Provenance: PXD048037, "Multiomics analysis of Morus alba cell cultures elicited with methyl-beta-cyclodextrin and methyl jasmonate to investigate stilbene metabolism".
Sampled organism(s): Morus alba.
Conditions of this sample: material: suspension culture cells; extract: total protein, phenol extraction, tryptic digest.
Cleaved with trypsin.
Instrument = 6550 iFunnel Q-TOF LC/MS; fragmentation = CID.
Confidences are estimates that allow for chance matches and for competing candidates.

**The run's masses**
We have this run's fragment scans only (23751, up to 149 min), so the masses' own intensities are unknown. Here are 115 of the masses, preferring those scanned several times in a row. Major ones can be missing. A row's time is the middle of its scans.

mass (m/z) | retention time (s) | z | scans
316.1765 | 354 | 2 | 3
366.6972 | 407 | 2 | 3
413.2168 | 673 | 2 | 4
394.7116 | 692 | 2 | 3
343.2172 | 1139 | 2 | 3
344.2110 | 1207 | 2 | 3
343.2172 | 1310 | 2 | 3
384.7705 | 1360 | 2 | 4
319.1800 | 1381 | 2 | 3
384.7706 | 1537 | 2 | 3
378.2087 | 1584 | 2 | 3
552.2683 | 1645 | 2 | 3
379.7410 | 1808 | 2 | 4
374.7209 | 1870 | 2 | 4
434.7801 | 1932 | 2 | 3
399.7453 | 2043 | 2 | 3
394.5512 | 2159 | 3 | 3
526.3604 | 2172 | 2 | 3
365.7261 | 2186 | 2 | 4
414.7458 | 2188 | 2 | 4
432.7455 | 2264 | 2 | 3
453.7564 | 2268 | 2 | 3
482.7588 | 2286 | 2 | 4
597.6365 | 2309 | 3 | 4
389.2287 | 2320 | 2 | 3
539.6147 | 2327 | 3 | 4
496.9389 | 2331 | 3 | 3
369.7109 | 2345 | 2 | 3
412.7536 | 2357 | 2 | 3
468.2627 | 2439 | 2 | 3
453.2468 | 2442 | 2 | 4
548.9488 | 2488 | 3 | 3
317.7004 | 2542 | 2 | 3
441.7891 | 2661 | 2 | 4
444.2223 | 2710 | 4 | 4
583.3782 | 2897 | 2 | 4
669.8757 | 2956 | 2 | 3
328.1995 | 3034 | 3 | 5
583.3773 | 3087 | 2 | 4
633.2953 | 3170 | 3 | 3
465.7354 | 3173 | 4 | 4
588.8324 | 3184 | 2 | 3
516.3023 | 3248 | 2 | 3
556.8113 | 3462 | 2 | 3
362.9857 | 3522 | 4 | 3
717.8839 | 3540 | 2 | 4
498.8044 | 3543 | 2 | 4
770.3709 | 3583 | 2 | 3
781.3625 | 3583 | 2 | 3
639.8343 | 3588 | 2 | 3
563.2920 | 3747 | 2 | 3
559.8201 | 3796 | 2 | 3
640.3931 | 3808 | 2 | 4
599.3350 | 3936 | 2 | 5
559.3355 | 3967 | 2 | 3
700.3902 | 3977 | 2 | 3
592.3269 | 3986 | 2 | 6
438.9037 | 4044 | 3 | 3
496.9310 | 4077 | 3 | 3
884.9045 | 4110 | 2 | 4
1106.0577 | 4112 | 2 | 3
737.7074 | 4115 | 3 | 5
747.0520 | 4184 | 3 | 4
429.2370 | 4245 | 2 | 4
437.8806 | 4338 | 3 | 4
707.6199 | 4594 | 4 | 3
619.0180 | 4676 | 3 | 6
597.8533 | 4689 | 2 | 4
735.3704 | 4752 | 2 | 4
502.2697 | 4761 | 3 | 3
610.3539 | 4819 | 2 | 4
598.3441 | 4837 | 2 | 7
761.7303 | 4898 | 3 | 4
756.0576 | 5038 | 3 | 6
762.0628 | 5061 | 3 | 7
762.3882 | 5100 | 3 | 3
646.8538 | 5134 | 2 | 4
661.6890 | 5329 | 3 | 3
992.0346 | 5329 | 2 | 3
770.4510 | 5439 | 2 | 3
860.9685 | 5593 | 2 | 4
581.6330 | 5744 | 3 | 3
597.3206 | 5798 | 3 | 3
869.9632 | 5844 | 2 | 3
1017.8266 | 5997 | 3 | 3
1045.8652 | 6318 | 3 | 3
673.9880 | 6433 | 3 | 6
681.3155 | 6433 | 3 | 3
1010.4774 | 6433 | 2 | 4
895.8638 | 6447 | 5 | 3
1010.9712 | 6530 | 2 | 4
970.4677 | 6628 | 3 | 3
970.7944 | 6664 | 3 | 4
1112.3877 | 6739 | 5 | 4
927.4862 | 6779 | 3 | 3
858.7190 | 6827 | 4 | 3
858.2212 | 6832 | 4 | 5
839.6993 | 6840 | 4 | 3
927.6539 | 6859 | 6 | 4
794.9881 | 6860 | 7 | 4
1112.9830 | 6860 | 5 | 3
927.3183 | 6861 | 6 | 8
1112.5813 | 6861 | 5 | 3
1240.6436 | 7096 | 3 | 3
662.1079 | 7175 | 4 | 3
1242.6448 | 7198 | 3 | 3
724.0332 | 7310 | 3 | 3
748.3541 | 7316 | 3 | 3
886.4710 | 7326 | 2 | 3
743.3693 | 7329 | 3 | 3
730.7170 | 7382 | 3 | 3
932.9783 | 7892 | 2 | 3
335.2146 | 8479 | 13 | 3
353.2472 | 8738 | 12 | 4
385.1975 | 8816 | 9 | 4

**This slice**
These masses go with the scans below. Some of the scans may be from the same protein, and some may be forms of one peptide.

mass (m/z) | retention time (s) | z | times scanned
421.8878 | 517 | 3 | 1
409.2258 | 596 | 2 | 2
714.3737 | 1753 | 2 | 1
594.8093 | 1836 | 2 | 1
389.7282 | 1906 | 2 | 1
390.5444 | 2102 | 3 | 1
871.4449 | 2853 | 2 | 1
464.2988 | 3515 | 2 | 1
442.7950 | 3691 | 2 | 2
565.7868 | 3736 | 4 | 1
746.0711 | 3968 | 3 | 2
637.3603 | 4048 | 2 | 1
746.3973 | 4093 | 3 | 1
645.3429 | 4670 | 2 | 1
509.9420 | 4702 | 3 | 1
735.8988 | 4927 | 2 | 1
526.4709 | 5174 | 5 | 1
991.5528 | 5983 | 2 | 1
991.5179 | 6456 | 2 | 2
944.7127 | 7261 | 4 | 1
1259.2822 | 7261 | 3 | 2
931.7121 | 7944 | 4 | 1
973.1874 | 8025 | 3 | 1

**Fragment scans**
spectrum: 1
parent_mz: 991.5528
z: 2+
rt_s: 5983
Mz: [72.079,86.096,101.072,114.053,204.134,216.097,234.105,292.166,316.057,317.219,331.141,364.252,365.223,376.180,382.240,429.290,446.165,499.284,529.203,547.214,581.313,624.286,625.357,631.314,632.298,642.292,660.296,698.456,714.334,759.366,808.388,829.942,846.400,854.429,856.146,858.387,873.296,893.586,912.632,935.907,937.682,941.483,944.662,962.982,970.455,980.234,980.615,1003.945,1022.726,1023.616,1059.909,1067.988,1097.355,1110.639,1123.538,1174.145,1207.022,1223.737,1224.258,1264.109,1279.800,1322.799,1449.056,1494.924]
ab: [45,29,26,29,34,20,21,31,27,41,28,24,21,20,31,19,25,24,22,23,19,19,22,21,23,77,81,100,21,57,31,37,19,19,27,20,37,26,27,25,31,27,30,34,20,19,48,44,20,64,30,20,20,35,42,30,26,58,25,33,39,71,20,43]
Proposed peptide: DC(cam)GLTIVLSPEVPK(carb)LIGK
Confidence in the match: 90%
Protein: a variant or close relative of Chalcone synthase 3 (CHS3, A0A0M3STX2, Morus alba)
Peak annotations:
y(2) +GK	204.134
y(3) +I	317.219
y(6) +PK(carb)L	698.456
y(9) +PEV	1023.616
y(10) +S	1110.639
y(11) +L	1223.737
y(12) +V	1322.799
b(4)	446.165
b(5) +T	547.214
b(6) +I	660.296
b(7) +V	759.366
b(5)-H2O	529.203
b(6)-H2O	642.292
b(8)-H2O	854.429
b(9)-H2O	941.483
C(cam)GL internal	331.141
PK(carb)L internal	382.240
imm V	72.079
imm L/I	86.096

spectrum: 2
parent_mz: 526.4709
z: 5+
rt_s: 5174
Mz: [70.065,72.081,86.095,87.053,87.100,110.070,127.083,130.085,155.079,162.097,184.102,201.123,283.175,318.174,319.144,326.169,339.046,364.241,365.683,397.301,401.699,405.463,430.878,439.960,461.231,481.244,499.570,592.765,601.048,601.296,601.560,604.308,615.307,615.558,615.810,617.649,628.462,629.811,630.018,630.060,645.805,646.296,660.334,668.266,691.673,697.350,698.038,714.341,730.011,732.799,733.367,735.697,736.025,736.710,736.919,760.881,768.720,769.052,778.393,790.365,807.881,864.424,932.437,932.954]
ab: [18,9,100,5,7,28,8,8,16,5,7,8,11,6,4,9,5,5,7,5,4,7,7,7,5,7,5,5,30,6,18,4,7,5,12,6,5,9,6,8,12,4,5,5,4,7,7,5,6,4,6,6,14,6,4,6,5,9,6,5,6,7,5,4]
Proposed peptide: LGGPVDILHLDAHPDIYHAFEGNK
Confidence in the match: 90%
Protein: arginase (L484_025588, W9RJ66, Morus notabilis)
Peak annotations:
y(3) +GNK	318.174
y(7)++	401.699
y(11)++	645.805
y(11)+++	430.878
y(12)++ +H	714.341
y(16)++	932.437
y(18)+++ +IL	697.350
y(19)+++ +D	735.697
y(20)+++ +V	768.720
y(1)-NH3	130.085
PDI internal	326.169
imm P	70.065
imm V	72.081
imm L/I	86.095
imm H	110.070
y(19)+++ isotope	736.025
y(20)+++ isotope	769.052

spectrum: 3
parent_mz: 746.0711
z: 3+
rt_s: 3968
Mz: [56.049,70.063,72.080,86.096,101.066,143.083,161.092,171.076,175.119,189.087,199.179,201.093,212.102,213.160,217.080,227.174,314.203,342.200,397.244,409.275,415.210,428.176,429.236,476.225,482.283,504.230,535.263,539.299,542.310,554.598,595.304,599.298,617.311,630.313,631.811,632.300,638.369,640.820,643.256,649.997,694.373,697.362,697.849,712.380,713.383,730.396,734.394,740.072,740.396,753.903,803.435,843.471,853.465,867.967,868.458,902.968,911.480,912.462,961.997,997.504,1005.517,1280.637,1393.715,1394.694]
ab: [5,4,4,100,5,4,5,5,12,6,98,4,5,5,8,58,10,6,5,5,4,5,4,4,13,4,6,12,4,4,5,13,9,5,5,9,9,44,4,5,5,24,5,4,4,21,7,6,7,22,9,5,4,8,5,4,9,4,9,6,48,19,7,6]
Proposed peptide: LISTSEVILPNSENTVGGHLR
Confidence in the match: 99%
Protein: a variant or close relative of Chalcone synthase 3 (CHS3, A0A0M3STX2, Morus alba)
Peak annotations:
y(1) +R	175.119
y(4) +GHL	482.283
y(5) +G	539.299
y(6) +V	638.369
y(8) +NT	853.465
y(10)++ +SE	535.263
y(12) +PN	1280.637
y(12)++	640.820
y(13) +L	1393.715
y(13)++	697.362
y(14)++ +I	753.903
y(15)++ +V	803.435
y(16)++ +E	867.967
y(17)++ +S	911.480
y(18)++ +T	961.997
y(19)++ +S	1005.517
b(2) +LI	227.174
b(3) +S	314.203
b(7)	730.396
b(8) +I	843.471
y(12)-H2O++	631.811
y(12)-NH3++	632.300
y(17)-NH3++	902.968
b(4)-H2O	397.244
b(7)-H2O	712.380
a(2)	199.179
prec-H2O+++	740.072
prec-NH3+++	740.396
ST-CO internal	161.092
ST-H2O internal	171.076
ST internal	189.087
PN internal	212.102
VI internal	213.160
SE internal	217.080
EVI internal	342.200
PNSE internal	428.176
SEVI internal	429.236
imm P	70.063
imm V	72.080
imm L/I	86.096

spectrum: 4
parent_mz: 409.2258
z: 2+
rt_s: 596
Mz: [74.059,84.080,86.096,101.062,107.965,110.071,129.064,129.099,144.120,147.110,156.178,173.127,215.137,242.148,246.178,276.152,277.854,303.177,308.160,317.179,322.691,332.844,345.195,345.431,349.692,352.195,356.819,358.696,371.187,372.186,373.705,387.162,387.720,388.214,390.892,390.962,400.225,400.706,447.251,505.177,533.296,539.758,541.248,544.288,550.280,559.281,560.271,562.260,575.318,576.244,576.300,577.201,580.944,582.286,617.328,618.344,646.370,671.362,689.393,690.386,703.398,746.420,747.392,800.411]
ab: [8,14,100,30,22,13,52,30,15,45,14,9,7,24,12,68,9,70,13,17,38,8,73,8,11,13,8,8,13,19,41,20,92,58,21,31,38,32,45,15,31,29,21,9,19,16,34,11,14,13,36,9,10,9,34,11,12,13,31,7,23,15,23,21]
Proposed peptide: AGLEK(carb)EK
Confidence in the match: 90%
Protein: a variant or close relative of Chalcone synthase 3 (CHS3, A0A0M3STX2, Morus alba)
Peak annotations:
y(1) +K	147.110
y(2) +E	276.152
y(3) +K(carb)	447.251
y(4) +E	576.300
y(5) +L	689.393
y(5)++	345.195
y(6)++ +G	373.705
b(2) +AG	129.064
b(3) +L	242.148
b(4) +E	371.187
y(4)-NH3	559.281
y(5)-H2O	671.362
prec-H2O++	400.225
prec-NH3++	400.706
imm K-NH3	84.080
imm L/I	86.096

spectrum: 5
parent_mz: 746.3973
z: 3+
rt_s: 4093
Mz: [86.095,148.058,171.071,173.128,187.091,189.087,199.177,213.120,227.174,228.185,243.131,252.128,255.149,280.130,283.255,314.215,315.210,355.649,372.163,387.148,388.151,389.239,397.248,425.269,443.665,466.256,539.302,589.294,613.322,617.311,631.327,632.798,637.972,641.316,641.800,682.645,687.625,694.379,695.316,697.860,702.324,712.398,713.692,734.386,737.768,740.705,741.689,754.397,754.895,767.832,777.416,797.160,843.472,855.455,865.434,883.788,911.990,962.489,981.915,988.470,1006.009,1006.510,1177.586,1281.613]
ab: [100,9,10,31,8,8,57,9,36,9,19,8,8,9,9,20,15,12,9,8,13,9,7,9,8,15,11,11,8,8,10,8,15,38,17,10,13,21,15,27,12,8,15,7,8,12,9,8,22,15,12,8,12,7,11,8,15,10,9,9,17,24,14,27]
Against scan 3, this peptide measures about 0.98 Da heavier. Recurring here: scan 3's b(2), b(8) and y(5). Shifted by that mass, divided by the ion's charge: scan 3's y(12) to 1281.613, y(12)++ to 641.316, y(13)++ to 697.860, y(14)++ to 754.397, y(18)++ to 962.489.
Proposed peptide: LISTSEVILPNSEN(deam)TVGGHLR
Confidence in the match: 50%
Close rivals: LISTSEVILPN(deam)SENTVGGHLR - 35%
Too few site-determining ions to place the modification firmly.
Protein: a variant or close relative of Chalcone synthase 3 (CHS3, A0A0M3STX2, Morus alba)
Peak annotations (first sequence):
y(3) +HLR	425.269
y(5) +GG	539.302
y(12)	1281.613
y(12)++	641.316
y(13)++ +L	697.860
y(14)++ +I	754.397
y(18)++	962.489
y(19)++ +S	1006.009
b(2) +LI	227.174
b(6)	631.327
b(8) +VI	843.472
y(12)-NH3++	632.798
b(4)-H2O	397.248
b(6)-H2O	613.322
b(7)-H2O	712.398
a(2)	199.177
ST internal	189.087
imm L/I	86.095
y(19)++ isotope	1006.510

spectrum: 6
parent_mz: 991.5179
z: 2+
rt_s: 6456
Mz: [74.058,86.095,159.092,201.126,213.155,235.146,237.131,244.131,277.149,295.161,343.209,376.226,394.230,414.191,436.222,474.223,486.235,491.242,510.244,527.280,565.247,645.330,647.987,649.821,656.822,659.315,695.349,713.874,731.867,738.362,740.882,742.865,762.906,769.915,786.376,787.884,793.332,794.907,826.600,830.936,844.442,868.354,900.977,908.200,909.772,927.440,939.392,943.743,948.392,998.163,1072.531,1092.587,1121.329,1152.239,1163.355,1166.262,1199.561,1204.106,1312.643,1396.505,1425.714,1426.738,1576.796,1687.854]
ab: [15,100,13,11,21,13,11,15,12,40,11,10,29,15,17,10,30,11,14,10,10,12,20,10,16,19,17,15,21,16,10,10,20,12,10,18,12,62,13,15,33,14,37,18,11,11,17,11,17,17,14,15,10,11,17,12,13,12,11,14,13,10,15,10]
Proposed peptide: unassigned

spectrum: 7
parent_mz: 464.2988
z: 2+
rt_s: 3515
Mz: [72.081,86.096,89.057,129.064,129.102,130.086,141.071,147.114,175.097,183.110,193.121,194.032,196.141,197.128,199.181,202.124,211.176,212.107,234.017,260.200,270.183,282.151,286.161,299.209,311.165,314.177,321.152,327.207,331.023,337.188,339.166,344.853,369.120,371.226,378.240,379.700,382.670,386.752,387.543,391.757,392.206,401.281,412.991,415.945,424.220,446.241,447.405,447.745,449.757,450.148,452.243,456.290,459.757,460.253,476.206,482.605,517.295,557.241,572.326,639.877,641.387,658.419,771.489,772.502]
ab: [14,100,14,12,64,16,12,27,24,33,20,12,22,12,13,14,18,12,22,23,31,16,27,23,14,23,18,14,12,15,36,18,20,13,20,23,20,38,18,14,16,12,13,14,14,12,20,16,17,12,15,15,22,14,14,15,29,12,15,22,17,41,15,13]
Proposed peptide: (carb)-IILVEGLK
Confidence in the match: 50%
Protein: Kynurenine formamidase (L484_027457, W9S644, Morus notabilis), if the peptide is right
Peak annotations:
y(1) +K	147.114
y(2) +L	260.200
y(6)	658.419
b(2) +(carb)-II	270.183
y(1)-NH3	130.086
y(3)-H2O	299.209
y(6)-NH3	641.387
a(1)	129.102
imm V	72.081
imm L/I	86.096

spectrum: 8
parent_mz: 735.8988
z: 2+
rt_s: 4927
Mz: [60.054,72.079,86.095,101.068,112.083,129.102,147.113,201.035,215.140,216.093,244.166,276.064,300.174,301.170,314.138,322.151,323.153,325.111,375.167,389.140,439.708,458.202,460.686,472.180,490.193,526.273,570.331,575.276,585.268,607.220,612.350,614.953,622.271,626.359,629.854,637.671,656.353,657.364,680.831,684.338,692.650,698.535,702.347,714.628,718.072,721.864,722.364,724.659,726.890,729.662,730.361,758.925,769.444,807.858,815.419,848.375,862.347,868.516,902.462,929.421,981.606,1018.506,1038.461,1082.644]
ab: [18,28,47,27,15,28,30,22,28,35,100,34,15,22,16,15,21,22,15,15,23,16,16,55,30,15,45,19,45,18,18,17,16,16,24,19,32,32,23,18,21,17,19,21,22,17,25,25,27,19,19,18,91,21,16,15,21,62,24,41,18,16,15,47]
Proposed peptide: DCGLTIVLSPEVPK
Confidence in the match: 99%
Protein: a variant or close relative of Chalcone synthase 3 (CHS3, A0A0M3STX2, Morus alba)
Peak annotations:
y(1) +K	147.113
y(2) +P	244.166
y(6)	656.353
y(7) +L	769.444
y(8) +V	868.516
y(9) +I	981.606
y(10) +T	1082.644
b(3) +DCG	276.064
b(5) +LT	490.193
b(7) +IV	702.347
b(8) +L	815.419
b(9) +S	902.462
y(1)-H2O	129.102
b(2)-H2O	201.035
b(5)-H2O	472.180
b(6)-H2O	585.268
b(7)-H2O	684.338
prec-H2O++	726.890
LT internal	215.140
CGLT internal	375.167
imm V	72.079
imm L/I	86.095

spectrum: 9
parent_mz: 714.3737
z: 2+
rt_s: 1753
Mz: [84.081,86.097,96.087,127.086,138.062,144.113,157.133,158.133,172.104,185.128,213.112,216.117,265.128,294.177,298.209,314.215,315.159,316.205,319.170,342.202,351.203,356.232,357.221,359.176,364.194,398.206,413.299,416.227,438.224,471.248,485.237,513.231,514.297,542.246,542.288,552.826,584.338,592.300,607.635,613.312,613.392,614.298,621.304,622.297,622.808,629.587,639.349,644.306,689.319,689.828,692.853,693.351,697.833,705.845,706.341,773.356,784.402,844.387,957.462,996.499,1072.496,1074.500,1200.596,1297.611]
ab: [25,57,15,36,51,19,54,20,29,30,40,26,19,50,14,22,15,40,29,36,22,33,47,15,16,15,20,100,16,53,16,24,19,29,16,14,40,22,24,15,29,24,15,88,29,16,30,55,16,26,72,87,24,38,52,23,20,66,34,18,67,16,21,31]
Proposed peptide: IAK(carb)DLAENNPGSR
Confidence in the match: 90%
Protein: a variant or close relative of Chalcone synthase 3 (CHS3, A0A0M3STX2, Morus alba)
Peak annotations:
y(3) +GSR	319.170
y(4) +P	416.227
y(6) +NN	644.306
y(7) +E	773.356
y(8) +A	844.387
y(9) +L	957.462
y(10) +D	1072.496
y(11)++ +K(carb)	622.297
b(2) +IA	185.128
b(3) +K(carb)	356.232
b(4) +D	471.248
b(5) +L	584.338
y(12)-NH3	1297.611
a(2)	157.133
prec-NH3++	705.845
imm L/I	86.097
prec-NH3++ isotope	706.341

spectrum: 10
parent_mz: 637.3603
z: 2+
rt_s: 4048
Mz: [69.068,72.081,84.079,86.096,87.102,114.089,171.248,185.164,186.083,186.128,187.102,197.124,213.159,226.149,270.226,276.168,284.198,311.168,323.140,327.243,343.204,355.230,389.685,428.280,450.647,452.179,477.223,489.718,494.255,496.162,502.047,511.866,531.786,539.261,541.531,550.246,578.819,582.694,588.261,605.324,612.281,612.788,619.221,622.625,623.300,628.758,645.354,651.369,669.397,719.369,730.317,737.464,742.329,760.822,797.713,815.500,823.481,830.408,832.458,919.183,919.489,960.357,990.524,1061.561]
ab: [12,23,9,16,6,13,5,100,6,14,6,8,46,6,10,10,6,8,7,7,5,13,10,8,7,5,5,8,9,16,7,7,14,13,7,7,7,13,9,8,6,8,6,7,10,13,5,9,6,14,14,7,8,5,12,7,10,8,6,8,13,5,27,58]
Proposed peptide: VIAASLNPVDFK
Confidence in the match: 99%
Protein: Quinone oxidoreductase-like protein (L484_020496, W9S0J5, Morus notabilis)
Peak annotations:
y(5)	605.324
y(6) +N	719.369
y(7) +L	832.458
y(8) +S	919.489
y(9) +A	990.524
y(10) +A	1061.561
b(2) +VI	213.159
b(3) +A	284.198
b(4) +A	355.230
b(7) +SLN	669.397
y(2)-H2O	276.168
y(11)-H2O++	578.819
a(2)	185.164
imm V	72.081
imm K-NH3	84.079
imm L/I	86.096

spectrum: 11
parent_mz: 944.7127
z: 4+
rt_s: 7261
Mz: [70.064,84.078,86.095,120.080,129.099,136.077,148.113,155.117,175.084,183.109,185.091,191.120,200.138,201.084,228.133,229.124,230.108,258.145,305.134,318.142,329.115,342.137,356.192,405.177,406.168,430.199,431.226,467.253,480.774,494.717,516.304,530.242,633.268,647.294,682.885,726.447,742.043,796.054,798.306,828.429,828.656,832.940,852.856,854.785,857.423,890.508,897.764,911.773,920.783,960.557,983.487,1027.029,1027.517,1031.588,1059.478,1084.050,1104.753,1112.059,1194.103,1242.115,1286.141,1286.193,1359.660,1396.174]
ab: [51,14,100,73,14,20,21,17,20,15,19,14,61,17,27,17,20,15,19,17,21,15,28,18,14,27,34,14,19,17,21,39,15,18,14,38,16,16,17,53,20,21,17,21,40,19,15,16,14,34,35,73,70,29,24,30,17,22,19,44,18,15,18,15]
Proposed peptide: NIQTC(cam)LEEAFSPYGISDWNSVFWAPHPGGAAIIK
Confidence in the match: 90%
Protein: a variant or close relative of Chalcone synthase 3 (CHS3, A0A0M3STX2, Morus alba)
Peak annotations:
y(8)	726.447
y(10) +PH	960.557
y(10)++	480.774
y(11) +A	1031.588
y(11)++	516.304
y(13)++ +FW	682.885
y(16)++ +NSV	832.940
y(18)++ +DW	983.487
y(19)++ +S	1027.029
y(21)++ +GI	1112.059
y(22)+++ +Y	796.054
y(23)++ +P	1242.115
y(23)+++	828.429
y(24)+++ +S	857.423
b(2) +NI	228.133
b(3) +Q	356.192
b(9)	1059.478
a(2)	200.138
SP internal	185.091
EA internal	201.084
GIS internal	258.145
PYG internal	318.142
SPYG internal	405.177
PYGI internal	431.226
imm P	70.064
imm L/I	86.095
imm F	120.080
imm Y	136.077

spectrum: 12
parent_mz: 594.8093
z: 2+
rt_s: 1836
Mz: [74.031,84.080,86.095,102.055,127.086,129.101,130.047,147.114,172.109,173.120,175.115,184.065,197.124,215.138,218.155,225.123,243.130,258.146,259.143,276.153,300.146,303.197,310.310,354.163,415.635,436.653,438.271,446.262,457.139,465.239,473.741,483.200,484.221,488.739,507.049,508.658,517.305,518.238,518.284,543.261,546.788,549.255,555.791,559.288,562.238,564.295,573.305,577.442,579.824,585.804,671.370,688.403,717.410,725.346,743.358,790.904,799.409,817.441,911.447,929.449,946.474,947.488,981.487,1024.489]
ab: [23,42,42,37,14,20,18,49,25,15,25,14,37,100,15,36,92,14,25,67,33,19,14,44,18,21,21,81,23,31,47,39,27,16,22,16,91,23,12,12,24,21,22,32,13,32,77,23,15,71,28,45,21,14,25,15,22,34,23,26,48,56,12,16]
Proposed peptide: EIEEK(carb)AGLEK
Confidence in the match: 90%
Protein: a variant or close relative of Chalcone synthase 3 (CHS3, A0A0M3STX2, Morus alba)
Peak annotations:
y(1) +K	147.114
y(2) +E	276.153
y(4) +GL	446.262
y(5) +A	517.305
y(6) +K(carb)	688.403
y(7) +E	817.441
y(8) +E	946.474
y(8)++	473.741
b(2) +EI	243.130
b(6)	743.358
y(1)-H2O	129.101
y(2)-H2O	258.146
y(6)-NH3	671.370
y(8)-NH3	929.449
y(8)-NH3++	465.239
b(2)-H2O	225.123
b(3)-H2O	354.163
b(4)-H2O	483.200
b(6)-H2O	725.346
b(9)-H2O	1024.489
a(1)	102.055
a(2)	215.138
prec-H2O++	585.804
imm K-NH3	84.080
imm L/I	86.095

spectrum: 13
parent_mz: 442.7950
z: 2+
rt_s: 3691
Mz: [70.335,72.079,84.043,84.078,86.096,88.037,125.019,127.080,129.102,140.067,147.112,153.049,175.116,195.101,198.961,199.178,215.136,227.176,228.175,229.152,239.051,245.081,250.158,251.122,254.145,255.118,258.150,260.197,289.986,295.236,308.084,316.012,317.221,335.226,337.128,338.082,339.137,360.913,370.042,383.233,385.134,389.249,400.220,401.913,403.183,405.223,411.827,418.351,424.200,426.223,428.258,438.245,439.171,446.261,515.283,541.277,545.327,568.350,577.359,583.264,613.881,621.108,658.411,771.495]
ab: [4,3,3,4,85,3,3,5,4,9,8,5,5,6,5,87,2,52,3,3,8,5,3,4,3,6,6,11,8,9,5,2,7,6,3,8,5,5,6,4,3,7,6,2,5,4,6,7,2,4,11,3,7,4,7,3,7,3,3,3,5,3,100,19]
Proposed peptide: IILVEGLK
Confidence in the match: 99%
Protein: Kynurenine formamidase (L484_027457, W9S644, Morus notabilis)
Peak annotations:
y(1) +K	147.112
y(2) +L	260.197
y(3) +G	317.221
y(4) +E	446.261
y(5) +V	545.327
y(6) +L	658.411
y(7) +I	771.495
b(2) +II	227.176
y(1)-H2O	129.102
a(2)	199.178
imm V	72.079
imm E-H2O	84.043
imm L/I	86.096

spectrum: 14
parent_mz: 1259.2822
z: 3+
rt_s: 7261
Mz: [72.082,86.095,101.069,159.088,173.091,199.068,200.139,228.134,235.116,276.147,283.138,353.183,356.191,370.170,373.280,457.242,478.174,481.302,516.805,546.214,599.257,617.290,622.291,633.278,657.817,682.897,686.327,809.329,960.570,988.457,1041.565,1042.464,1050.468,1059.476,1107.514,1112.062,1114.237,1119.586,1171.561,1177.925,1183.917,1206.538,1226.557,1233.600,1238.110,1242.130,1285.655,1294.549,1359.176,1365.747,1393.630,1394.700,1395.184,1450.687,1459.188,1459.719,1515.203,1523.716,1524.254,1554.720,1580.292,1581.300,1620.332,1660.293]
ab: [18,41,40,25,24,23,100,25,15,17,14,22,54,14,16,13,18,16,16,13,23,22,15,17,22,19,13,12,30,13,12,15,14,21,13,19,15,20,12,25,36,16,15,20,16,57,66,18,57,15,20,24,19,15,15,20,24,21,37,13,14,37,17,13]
The same neutral mass as scan 11, at another charge and at about the same time. Shared peaks include scan 11's b(2), b(3), b(9), y(10), y(21)++ and y(23)++.
Proposed peptide: NIQTC(cam)LEEAFSPYGISDWNSVFWAPHPGGAAIIK
Confidence in the match: 90%
Protein: a variant or close relative of Chalcone synthase 3 (CHS3, A0A0M3STX2, Morus alba)
Peak annotations:
y(3) +IIK	373.280
y(10)	960.570
y(21)++	1112.062
y(23)++ +PY	1242.130
y(24)++ +S	1285.655
y(25)++ +F	1359.176
y(26)++ +A	1394.700
y(28)++ +EE	1523.716
y(29)++ +L	1580.292
y(30)++ +C(cam)	1660.293
b(2) +NI	228.134
b(3) +Q	356.191
b(4) +T	457.242
b(8)	988.457
b(9) +A	1059.476
b(10) +F	1206.538
y(23)-NH3++	1233.600
y(27)-NH3++	1450.687
y(28)-NH3++	1515.203
b(5)-H2O	599.257
b(9)-NH3	1042.464
a(2)	200.139
PGGA internal	283.138
imm V	72.082
imm L/I	86.095

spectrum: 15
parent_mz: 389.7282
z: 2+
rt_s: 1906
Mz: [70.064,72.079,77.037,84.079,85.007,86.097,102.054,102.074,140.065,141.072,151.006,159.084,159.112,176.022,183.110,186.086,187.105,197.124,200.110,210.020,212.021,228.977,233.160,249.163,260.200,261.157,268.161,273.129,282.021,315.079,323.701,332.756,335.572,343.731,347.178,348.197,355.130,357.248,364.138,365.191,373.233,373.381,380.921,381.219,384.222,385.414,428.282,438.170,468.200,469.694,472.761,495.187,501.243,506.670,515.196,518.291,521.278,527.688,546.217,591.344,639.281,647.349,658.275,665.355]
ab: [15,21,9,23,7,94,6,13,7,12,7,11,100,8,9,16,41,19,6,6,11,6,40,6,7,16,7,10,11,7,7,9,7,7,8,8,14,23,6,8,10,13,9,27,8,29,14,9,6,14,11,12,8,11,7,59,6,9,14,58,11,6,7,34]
Proposed peptide: SVYAPLK selected as M+1
Confidence in the match: 75%
Protein: protein disulfide-isomerase (L484_009835, W9SCL0, Morus notabilis), if the peptide is right
Peak annotations:
y(3) +PLK	357.248
y(4) +A	428.282
y(5) +Y	591.344
b(2) +SV	187.105
a(2)	159.112
imm P	70.064
imm V	72.079
imm K-NH3	84.079
imm L/I	86.097

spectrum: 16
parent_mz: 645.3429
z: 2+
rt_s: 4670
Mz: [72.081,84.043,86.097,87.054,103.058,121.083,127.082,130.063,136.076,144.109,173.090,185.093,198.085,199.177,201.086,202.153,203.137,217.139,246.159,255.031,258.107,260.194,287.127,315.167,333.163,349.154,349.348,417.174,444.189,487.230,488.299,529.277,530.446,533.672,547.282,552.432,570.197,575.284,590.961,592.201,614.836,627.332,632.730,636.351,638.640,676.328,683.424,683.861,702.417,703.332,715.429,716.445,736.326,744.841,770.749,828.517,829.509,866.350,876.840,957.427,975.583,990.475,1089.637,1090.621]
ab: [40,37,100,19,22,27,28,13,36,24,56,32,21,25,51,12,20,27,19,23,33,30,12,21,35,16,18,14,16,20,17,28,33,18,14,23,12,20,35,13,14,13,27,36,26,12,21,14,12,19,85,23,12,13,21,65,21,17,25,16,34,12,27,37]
Proposed peptide: none found

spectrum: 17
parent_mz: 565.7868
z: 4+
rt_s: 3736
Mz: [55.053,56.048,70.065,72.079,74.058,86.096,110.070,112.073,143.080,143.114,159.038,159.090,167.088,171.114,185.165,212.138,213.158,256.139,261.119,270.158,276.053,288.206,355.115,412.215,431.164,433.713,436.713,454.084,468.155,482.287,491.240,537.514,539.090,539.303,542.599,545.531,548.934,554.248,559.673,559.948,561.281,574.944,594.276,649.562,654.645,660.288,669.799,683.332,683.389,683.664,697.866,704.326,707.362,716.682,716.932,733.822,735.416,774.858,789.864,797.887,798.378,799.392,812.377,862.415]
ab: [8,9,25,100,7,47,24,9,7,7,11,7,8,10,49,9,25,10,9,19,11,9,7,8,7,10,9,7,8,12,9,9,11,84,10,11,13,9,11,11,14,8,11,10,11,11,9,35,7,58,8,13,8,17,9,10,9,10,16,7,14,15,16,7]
Proposed peptide: LVSTSEVILPNSENTVGGHLR with a calcium ion in place of two protons (+37.947 Da) (unlocalised)
Confidence in the match: 30%
Protein: a variant or close relative of Chalcone synthase 3 (CHS3, A0A0M3STX2, Morus alba), if the peptide is right
Peak annotations:
y(2) +LR	288.206
y(4) +GH	482.287
y(5) +G	539.303
y(5)++	270.158
y(10)++	554.248
y(19)+++	683.332
b(2) +LV	213.158
a(2)	185.165
prec-H2O++++	561.281
imm P	70.065
imm V	72.079
imm L/I	86.096
imm H	110.070
y(19)+++ isotope	683.664

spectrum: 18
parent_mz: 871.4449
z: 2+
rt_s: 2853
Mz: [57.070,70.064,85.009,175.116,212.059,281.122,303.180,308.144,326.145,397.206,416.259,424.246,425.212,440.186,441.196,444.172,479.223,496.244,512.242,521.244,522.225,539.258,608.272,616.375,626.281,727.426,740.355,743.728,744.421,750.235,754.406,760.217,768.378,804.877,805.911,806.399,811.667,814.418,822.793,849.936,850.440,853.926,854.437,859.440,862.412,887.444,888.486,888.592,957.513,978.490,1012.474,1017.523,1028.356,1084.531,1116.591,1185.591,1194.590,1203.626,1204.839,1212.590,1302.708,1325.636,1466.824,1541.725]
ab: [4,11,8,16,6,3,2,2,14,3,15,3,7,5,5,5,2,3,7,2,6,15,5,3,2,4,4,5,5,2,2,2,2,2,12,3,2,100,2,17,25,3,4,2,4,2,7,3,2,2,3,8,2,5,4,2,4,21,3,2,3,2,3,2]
Proposed peptide: (carb)-APNNVSVEGSQTVIQR
Confidence in the match: 90%
Protein: a variant or close relative of Chalcone synthase 3 (CHS3, A0A0M3STX2, Morus alba)
Peak annotations:
y(1) +R	175.116
y(2) +Q	303.180
y(3) +I	416.259
y(5) +TV	616.375
y(6) +Q	744.421
y(8) +GS	888.486
y(9) +E	1017.523
y(10) +V	1116.591
y(11) +S	1203.626
y(12) +V	1302.708
y(15)++ +PNN	814.418
b(3) +(carb)-APN	326.145
b(4) +N	440.186
b(5) +V	539.258
b(6) +S	626.281
y(15)-NH3++	805.911
b(5)-H2O	521.244
b(5)-NH3	522.225
b(6)-H2O	608.272
PNNV internal	425.212
PNNVS internal	512.242
imm P	70.064

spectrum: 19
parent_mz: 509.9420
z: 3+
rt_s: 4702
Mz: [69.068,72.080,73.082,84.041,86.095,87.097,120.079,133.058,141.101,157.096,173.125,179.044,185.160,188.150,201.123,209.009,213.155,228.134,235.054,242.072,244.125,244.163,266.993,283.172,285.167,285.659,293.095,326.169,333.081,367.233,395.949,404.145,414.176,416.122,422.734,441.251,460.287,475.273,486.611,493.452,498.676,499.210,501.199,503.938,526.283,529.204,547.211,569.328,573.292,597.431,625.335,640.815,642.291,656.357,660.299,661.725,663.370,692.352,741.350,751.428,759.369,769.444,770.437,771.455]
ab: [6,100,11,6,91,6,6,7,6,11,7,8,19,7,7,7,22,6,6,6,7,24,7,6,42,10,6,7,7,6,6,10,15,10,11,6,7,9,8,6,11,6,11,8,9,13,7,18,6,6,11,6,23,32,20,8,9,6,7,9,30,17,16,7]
Compared with scan 8, the neutral mass is about 57.02 Da heavier. The peaks in common include scan 8's y(2), y(6) and y(7). Shifted by that mass: that scan's b(3) to 333.081, b(5) to 547.211, b(7) to 759.369.
Proposed peptide: DC(cam)GLTIVLSPEVPK
Confidence in the match: 99%
Protein: a variant or close relative of Chalcone synthase 3 (CHS3, A0A0M3STX2, Morus alba)
Peak annotations:
y(2) +PK	244.163
y(5) +PEV	569.328
y(5)++	285.167
y(6) +S	656.357
y(7) +L	769.444
b(3) +DC(cam)G	333.081
b(5) +LT	547.211
b(6) +I	660.299
b(7) +V	759.369
y(7)-H2O	751.428
b(5)-H2O	529.204
b(6)-H2O	642.291
b(7)-H2O	741.350
prec-H2O+++	503.938
LS-CO internal	173.125
LS internal	201.123
PEV internal	326.169
imm V	72.080
imm L/I	86.095
imm L/I isotope	87.097

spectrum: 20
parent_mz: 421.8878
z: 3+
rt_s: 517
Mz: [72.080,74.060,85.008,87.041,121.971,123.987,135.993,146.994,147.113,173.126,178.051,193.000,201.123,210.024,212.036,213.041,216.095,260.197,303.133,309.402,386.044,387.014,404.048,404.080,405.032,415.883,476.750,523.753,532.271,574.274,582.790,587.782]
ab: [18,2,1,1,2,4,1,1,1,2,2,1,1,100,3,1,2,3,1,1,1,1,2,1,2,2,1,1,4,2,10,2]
Proposed peptide: VTNSEDKTELK
Confidence in the match: 90%
Protein: a variant or close relative of Chalcone synthase 3 (CHS3, A0A0M3STX2, Morus alba)
Peak annotations:
y(1) +K	147.113
y(1)++	74.060
y(2) +L	260.197
y(9)++	532.271
y(10)++ +T	582.790
b(2) +VT	201.123
y(9)-NH3++	523.753
y(10)-NH3++	574.274
a(2)	173.126
prec-H2O+++	415.883
imm V	72.080

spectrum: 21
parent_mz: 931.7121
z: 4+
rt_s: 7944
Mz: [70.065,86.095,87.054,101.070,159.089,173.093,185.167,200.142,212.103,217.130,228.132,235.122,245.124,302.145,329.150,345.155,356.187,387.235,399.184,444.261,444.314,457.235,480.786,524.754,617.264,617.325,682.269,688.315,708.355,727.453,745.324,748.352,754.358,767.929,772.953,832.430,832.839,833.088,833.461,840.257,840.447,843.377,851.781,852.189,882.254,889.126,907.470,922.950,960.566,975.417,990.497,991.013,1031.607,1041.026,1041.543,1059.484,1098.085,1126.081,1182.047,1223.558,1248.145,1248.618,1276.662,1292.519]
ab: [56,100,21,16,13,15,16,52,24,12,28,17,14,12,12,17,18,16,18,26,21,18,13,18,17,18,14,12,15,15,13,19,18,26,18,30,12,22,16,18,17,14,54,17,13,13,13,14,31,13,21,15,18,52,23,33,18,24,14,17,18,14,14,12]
Proposed peptide: NIQTC(cam)LEEALGPFGISDWNS(fo)VFWAPHPGGAAIIK
Confidence in the match: 20%
Close rivals: NIQTC(cam)LEEALGPFGIS(fo)DWNSVFWAPHPGGAAIIK - 20%
Too few site-determining ions to place the modification firmly.
Protein: a variant or close relative of Chalcone synthase 3 (CHS3, A0A0M3STX2, Morus alba), if the peptide is right
Peak annotations (first sequence):
y(4)	444.314
y(10)	960.566
y(10)++	480.786
y(11) +A	1031.607
y(19)++	1041.026
y(21)++ +GI	1126.081
y(23)++ +PF	1248.145
y(23)+++	832.430
y(24)++ +G	1276.662
y(25)+++ +L	889.126
b(2) +NI	228.132
b(3) +Q	356.187
b(4) +T	457.235
b(5) +C(cam)	617.264
b(9)	1059.484
a(1)	87.054
a(2)	200.142
PGG internal	212.103
PH internal	235.122
imm P	70.065
imm L/I	86.095
imm Q	101.070
imm W	159.089

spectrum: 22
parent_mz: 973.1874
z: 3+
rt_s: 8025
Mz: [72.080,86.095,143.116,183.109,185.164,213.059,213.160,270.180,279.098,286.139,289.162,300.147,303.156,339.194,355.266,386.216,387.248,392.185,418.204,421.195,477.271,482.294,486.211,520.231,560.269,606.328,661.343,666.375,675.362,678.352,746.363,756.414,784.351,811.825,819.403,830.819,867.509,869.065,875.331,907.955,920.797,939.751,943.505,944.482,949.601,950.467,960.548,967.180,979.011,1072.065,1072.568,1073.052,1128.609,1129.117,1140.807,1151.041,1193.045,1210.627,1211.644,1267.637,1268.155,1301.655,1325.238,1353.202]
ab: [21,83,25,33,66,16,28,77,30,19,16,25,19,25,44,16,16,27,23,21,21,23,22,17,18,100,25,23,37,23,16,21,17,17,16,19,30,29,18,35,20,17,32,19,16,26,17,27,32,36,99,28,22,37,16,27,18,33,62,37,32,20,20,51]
Proposed peptide: LVGIDYLSVAAFN(deam)DLIPSHLVFLENR selected as M+1
Confidence in the match: 85%
Protein: Kynurenine formamidase (L484_027457, W9S644, Morus notabilis)
Peak annotations:
y(2) +NR	289.162
y(3) +E	418.204
y(5) +FL	678.352
y(10)	1211.644
y(10)++	606.328
y(16)++	943.505
y(17)++ +A	979.011
y(19)++ +SV	1072.065
y(20)++ +L	1128.609
y(22)++ +DY	1267.637
b(2) +LV	213.160
b(3) +G	270.180
b(6) +IDY	661.343
b(9) +LSV	960.548
b(7)-H2O	756.414
a(2)	185.164
prec-NH3+++	967.180
GID internal	286.139
imm V	72.080
imm L/I	86.095
y(19)++ isotope	1072.568
y(20)++ isotope	1129.117

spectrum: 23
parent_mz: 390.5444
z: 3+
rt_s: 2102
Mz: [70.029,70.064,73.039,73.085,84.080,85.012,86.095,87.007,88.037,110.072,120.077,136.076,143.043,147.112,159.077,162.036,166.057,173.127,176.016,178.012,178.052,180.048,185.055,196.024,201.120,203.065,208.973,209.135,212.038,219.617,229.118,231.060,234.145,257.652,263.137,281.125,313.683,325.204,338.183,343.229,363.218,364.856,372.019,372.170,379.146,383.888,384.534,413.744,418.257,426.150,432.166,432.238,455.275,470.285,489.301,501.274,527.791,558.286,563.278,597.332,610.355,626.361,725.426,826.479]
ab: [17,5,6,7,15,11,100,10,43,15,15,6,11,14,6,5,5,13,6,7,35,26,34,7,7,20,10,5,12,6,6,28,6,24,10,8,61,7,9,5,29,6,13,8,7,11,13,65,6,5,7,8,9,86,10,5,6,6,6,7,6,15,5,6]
Proposed peptide: DDITVHAALSK
Confidence in the match: 99%
Protein: Elongation factor 1-delta (L484_005497, W9RY62, Morus notabilis)
Peak annotations:
y(1) +K	147.112
y(2) +S	234.145
y(5) +AAL	489.301
y(6) +H	626.361
y(6)++	313.683
y(7) +V	725.426
y(7)++	363.218
y(8) +T	826.479
y(8)++	413.744
y(9)++ +I	470.285
y(10)++ +D	527.791
b(2) +DD	231.060
y(4)-NH3++	201.120
a(2)	203.065
prec-H2O+++	384.534
DI internal	229.118
TVH internal	338.183
imm K-NH3	84.080
imm L/I	86.095
imm H	110.072

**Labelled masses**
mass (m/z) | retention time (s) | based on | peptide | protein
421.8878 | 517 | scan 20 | VTNSEDKTELK | a variant or close relative of CHS3
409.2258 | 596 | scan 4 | AGLEK(carb)EK | a variant or close relative of CHS3
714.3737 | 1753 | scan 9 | IAK(carb)DLAENNPGSR | a variant or close relative of CHS3
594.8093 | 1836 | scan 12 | EIEEK(carb)AGLEK | a variant or close relative of CHS3
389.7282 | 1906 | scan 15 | SVYAPLK selected as M+1 (uncertain) | protein disulfide-isomerase (W9SCL0), if the peptide is right
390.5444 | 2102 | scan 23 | DDITVHAALSK | Elongation factor 1-delta (W9RY62)
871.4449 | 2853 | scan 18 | (carb)-APNNVSVEGSQTVIQR | a variant or close relative of CHS3
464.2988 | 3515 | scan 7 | (carb)-IILVEGLK (uncertain) | Kynurenine formamidase (W9S644), if the peptide is right
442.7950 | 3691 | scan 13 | IILVEGLK | Kynurenine formamidase (W9S644)
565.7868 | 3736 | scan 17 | LVSTSEVILPNSENTVGGHLR plus a calcium ion in place of two protons (+37.947 Da), site not determined (only a guess) | a variant or close relative of CHS3, if the peptide is right
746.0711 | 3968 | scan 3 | LISTSEVILPNSENTVGGHLR | a variant or close relative of CHS3
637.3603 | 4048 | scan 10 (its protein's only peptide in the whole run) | VIAASLNPVDFK | Quinone oxidoreductase-like protein (W9S0J5) (rests on one peptide)
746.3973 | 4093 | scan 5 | LISTSEVILPNSEN(deam)TVGGHLR (site uncertain) | a variant or close relative of CHS3
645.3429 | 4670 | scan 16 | unknown | -
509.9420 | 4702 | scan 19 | DC(cam)GLTIVLSPEVPK | a variant or close relative of CHS3
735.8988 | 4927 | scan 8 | DCGLTIVLSPEVPK | a variant or close relative of CHS3
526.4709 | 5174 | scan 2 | LGGPVDILHLDAHPDIYHAFEGNK | arginase (W9RJ66)
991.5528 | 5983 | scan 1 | DC(cam)GLTIVLSPEVPK(carb)LIGK | a variant or close relative of CHS3
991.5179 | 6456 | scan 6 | unknown | -
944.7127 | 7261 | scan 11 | NIQTC(cam)LEEAFSPYGISDWNSVFWAPHPGGAAIIK | a variant or close relative of CHS3
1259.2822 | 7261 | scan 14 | NIQTC(cam)LEEAFSPYGISDWNSVFWAPHPGGAAIIK | a variant or close relative of CHS3
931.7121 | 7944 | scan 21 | NIQTC(cam)LEEALGPFGISDWNS(fo)VFWAPHPGGAAIIK (only a guess) | a variant or close relative of CHS3, if the peptide is right
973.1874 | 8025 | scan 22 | LVGIDYLSVAAFN(deam)DLIPSHLVFLENR selected as M+1 | Kynurenine formamidase (W9S644)

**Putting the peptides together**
- Scans 1, 3, 4, 5, 8, 9, 11, 12, 14, 18, 19 and 20: 9 peptides of Chalcone synthase 3 (CHS3, A0A0M3STX2, Morus alba) or of its close relatives. Scans 17 and 21 may belong here too.
- Scans 13 and 22: 2 peptides of Kynurenine formamidase (L484_027457, W9S644, Morus notabilis). These scans cover residues 208-233 and 262-269 of its 301 residues. Scan 7 may belong here too.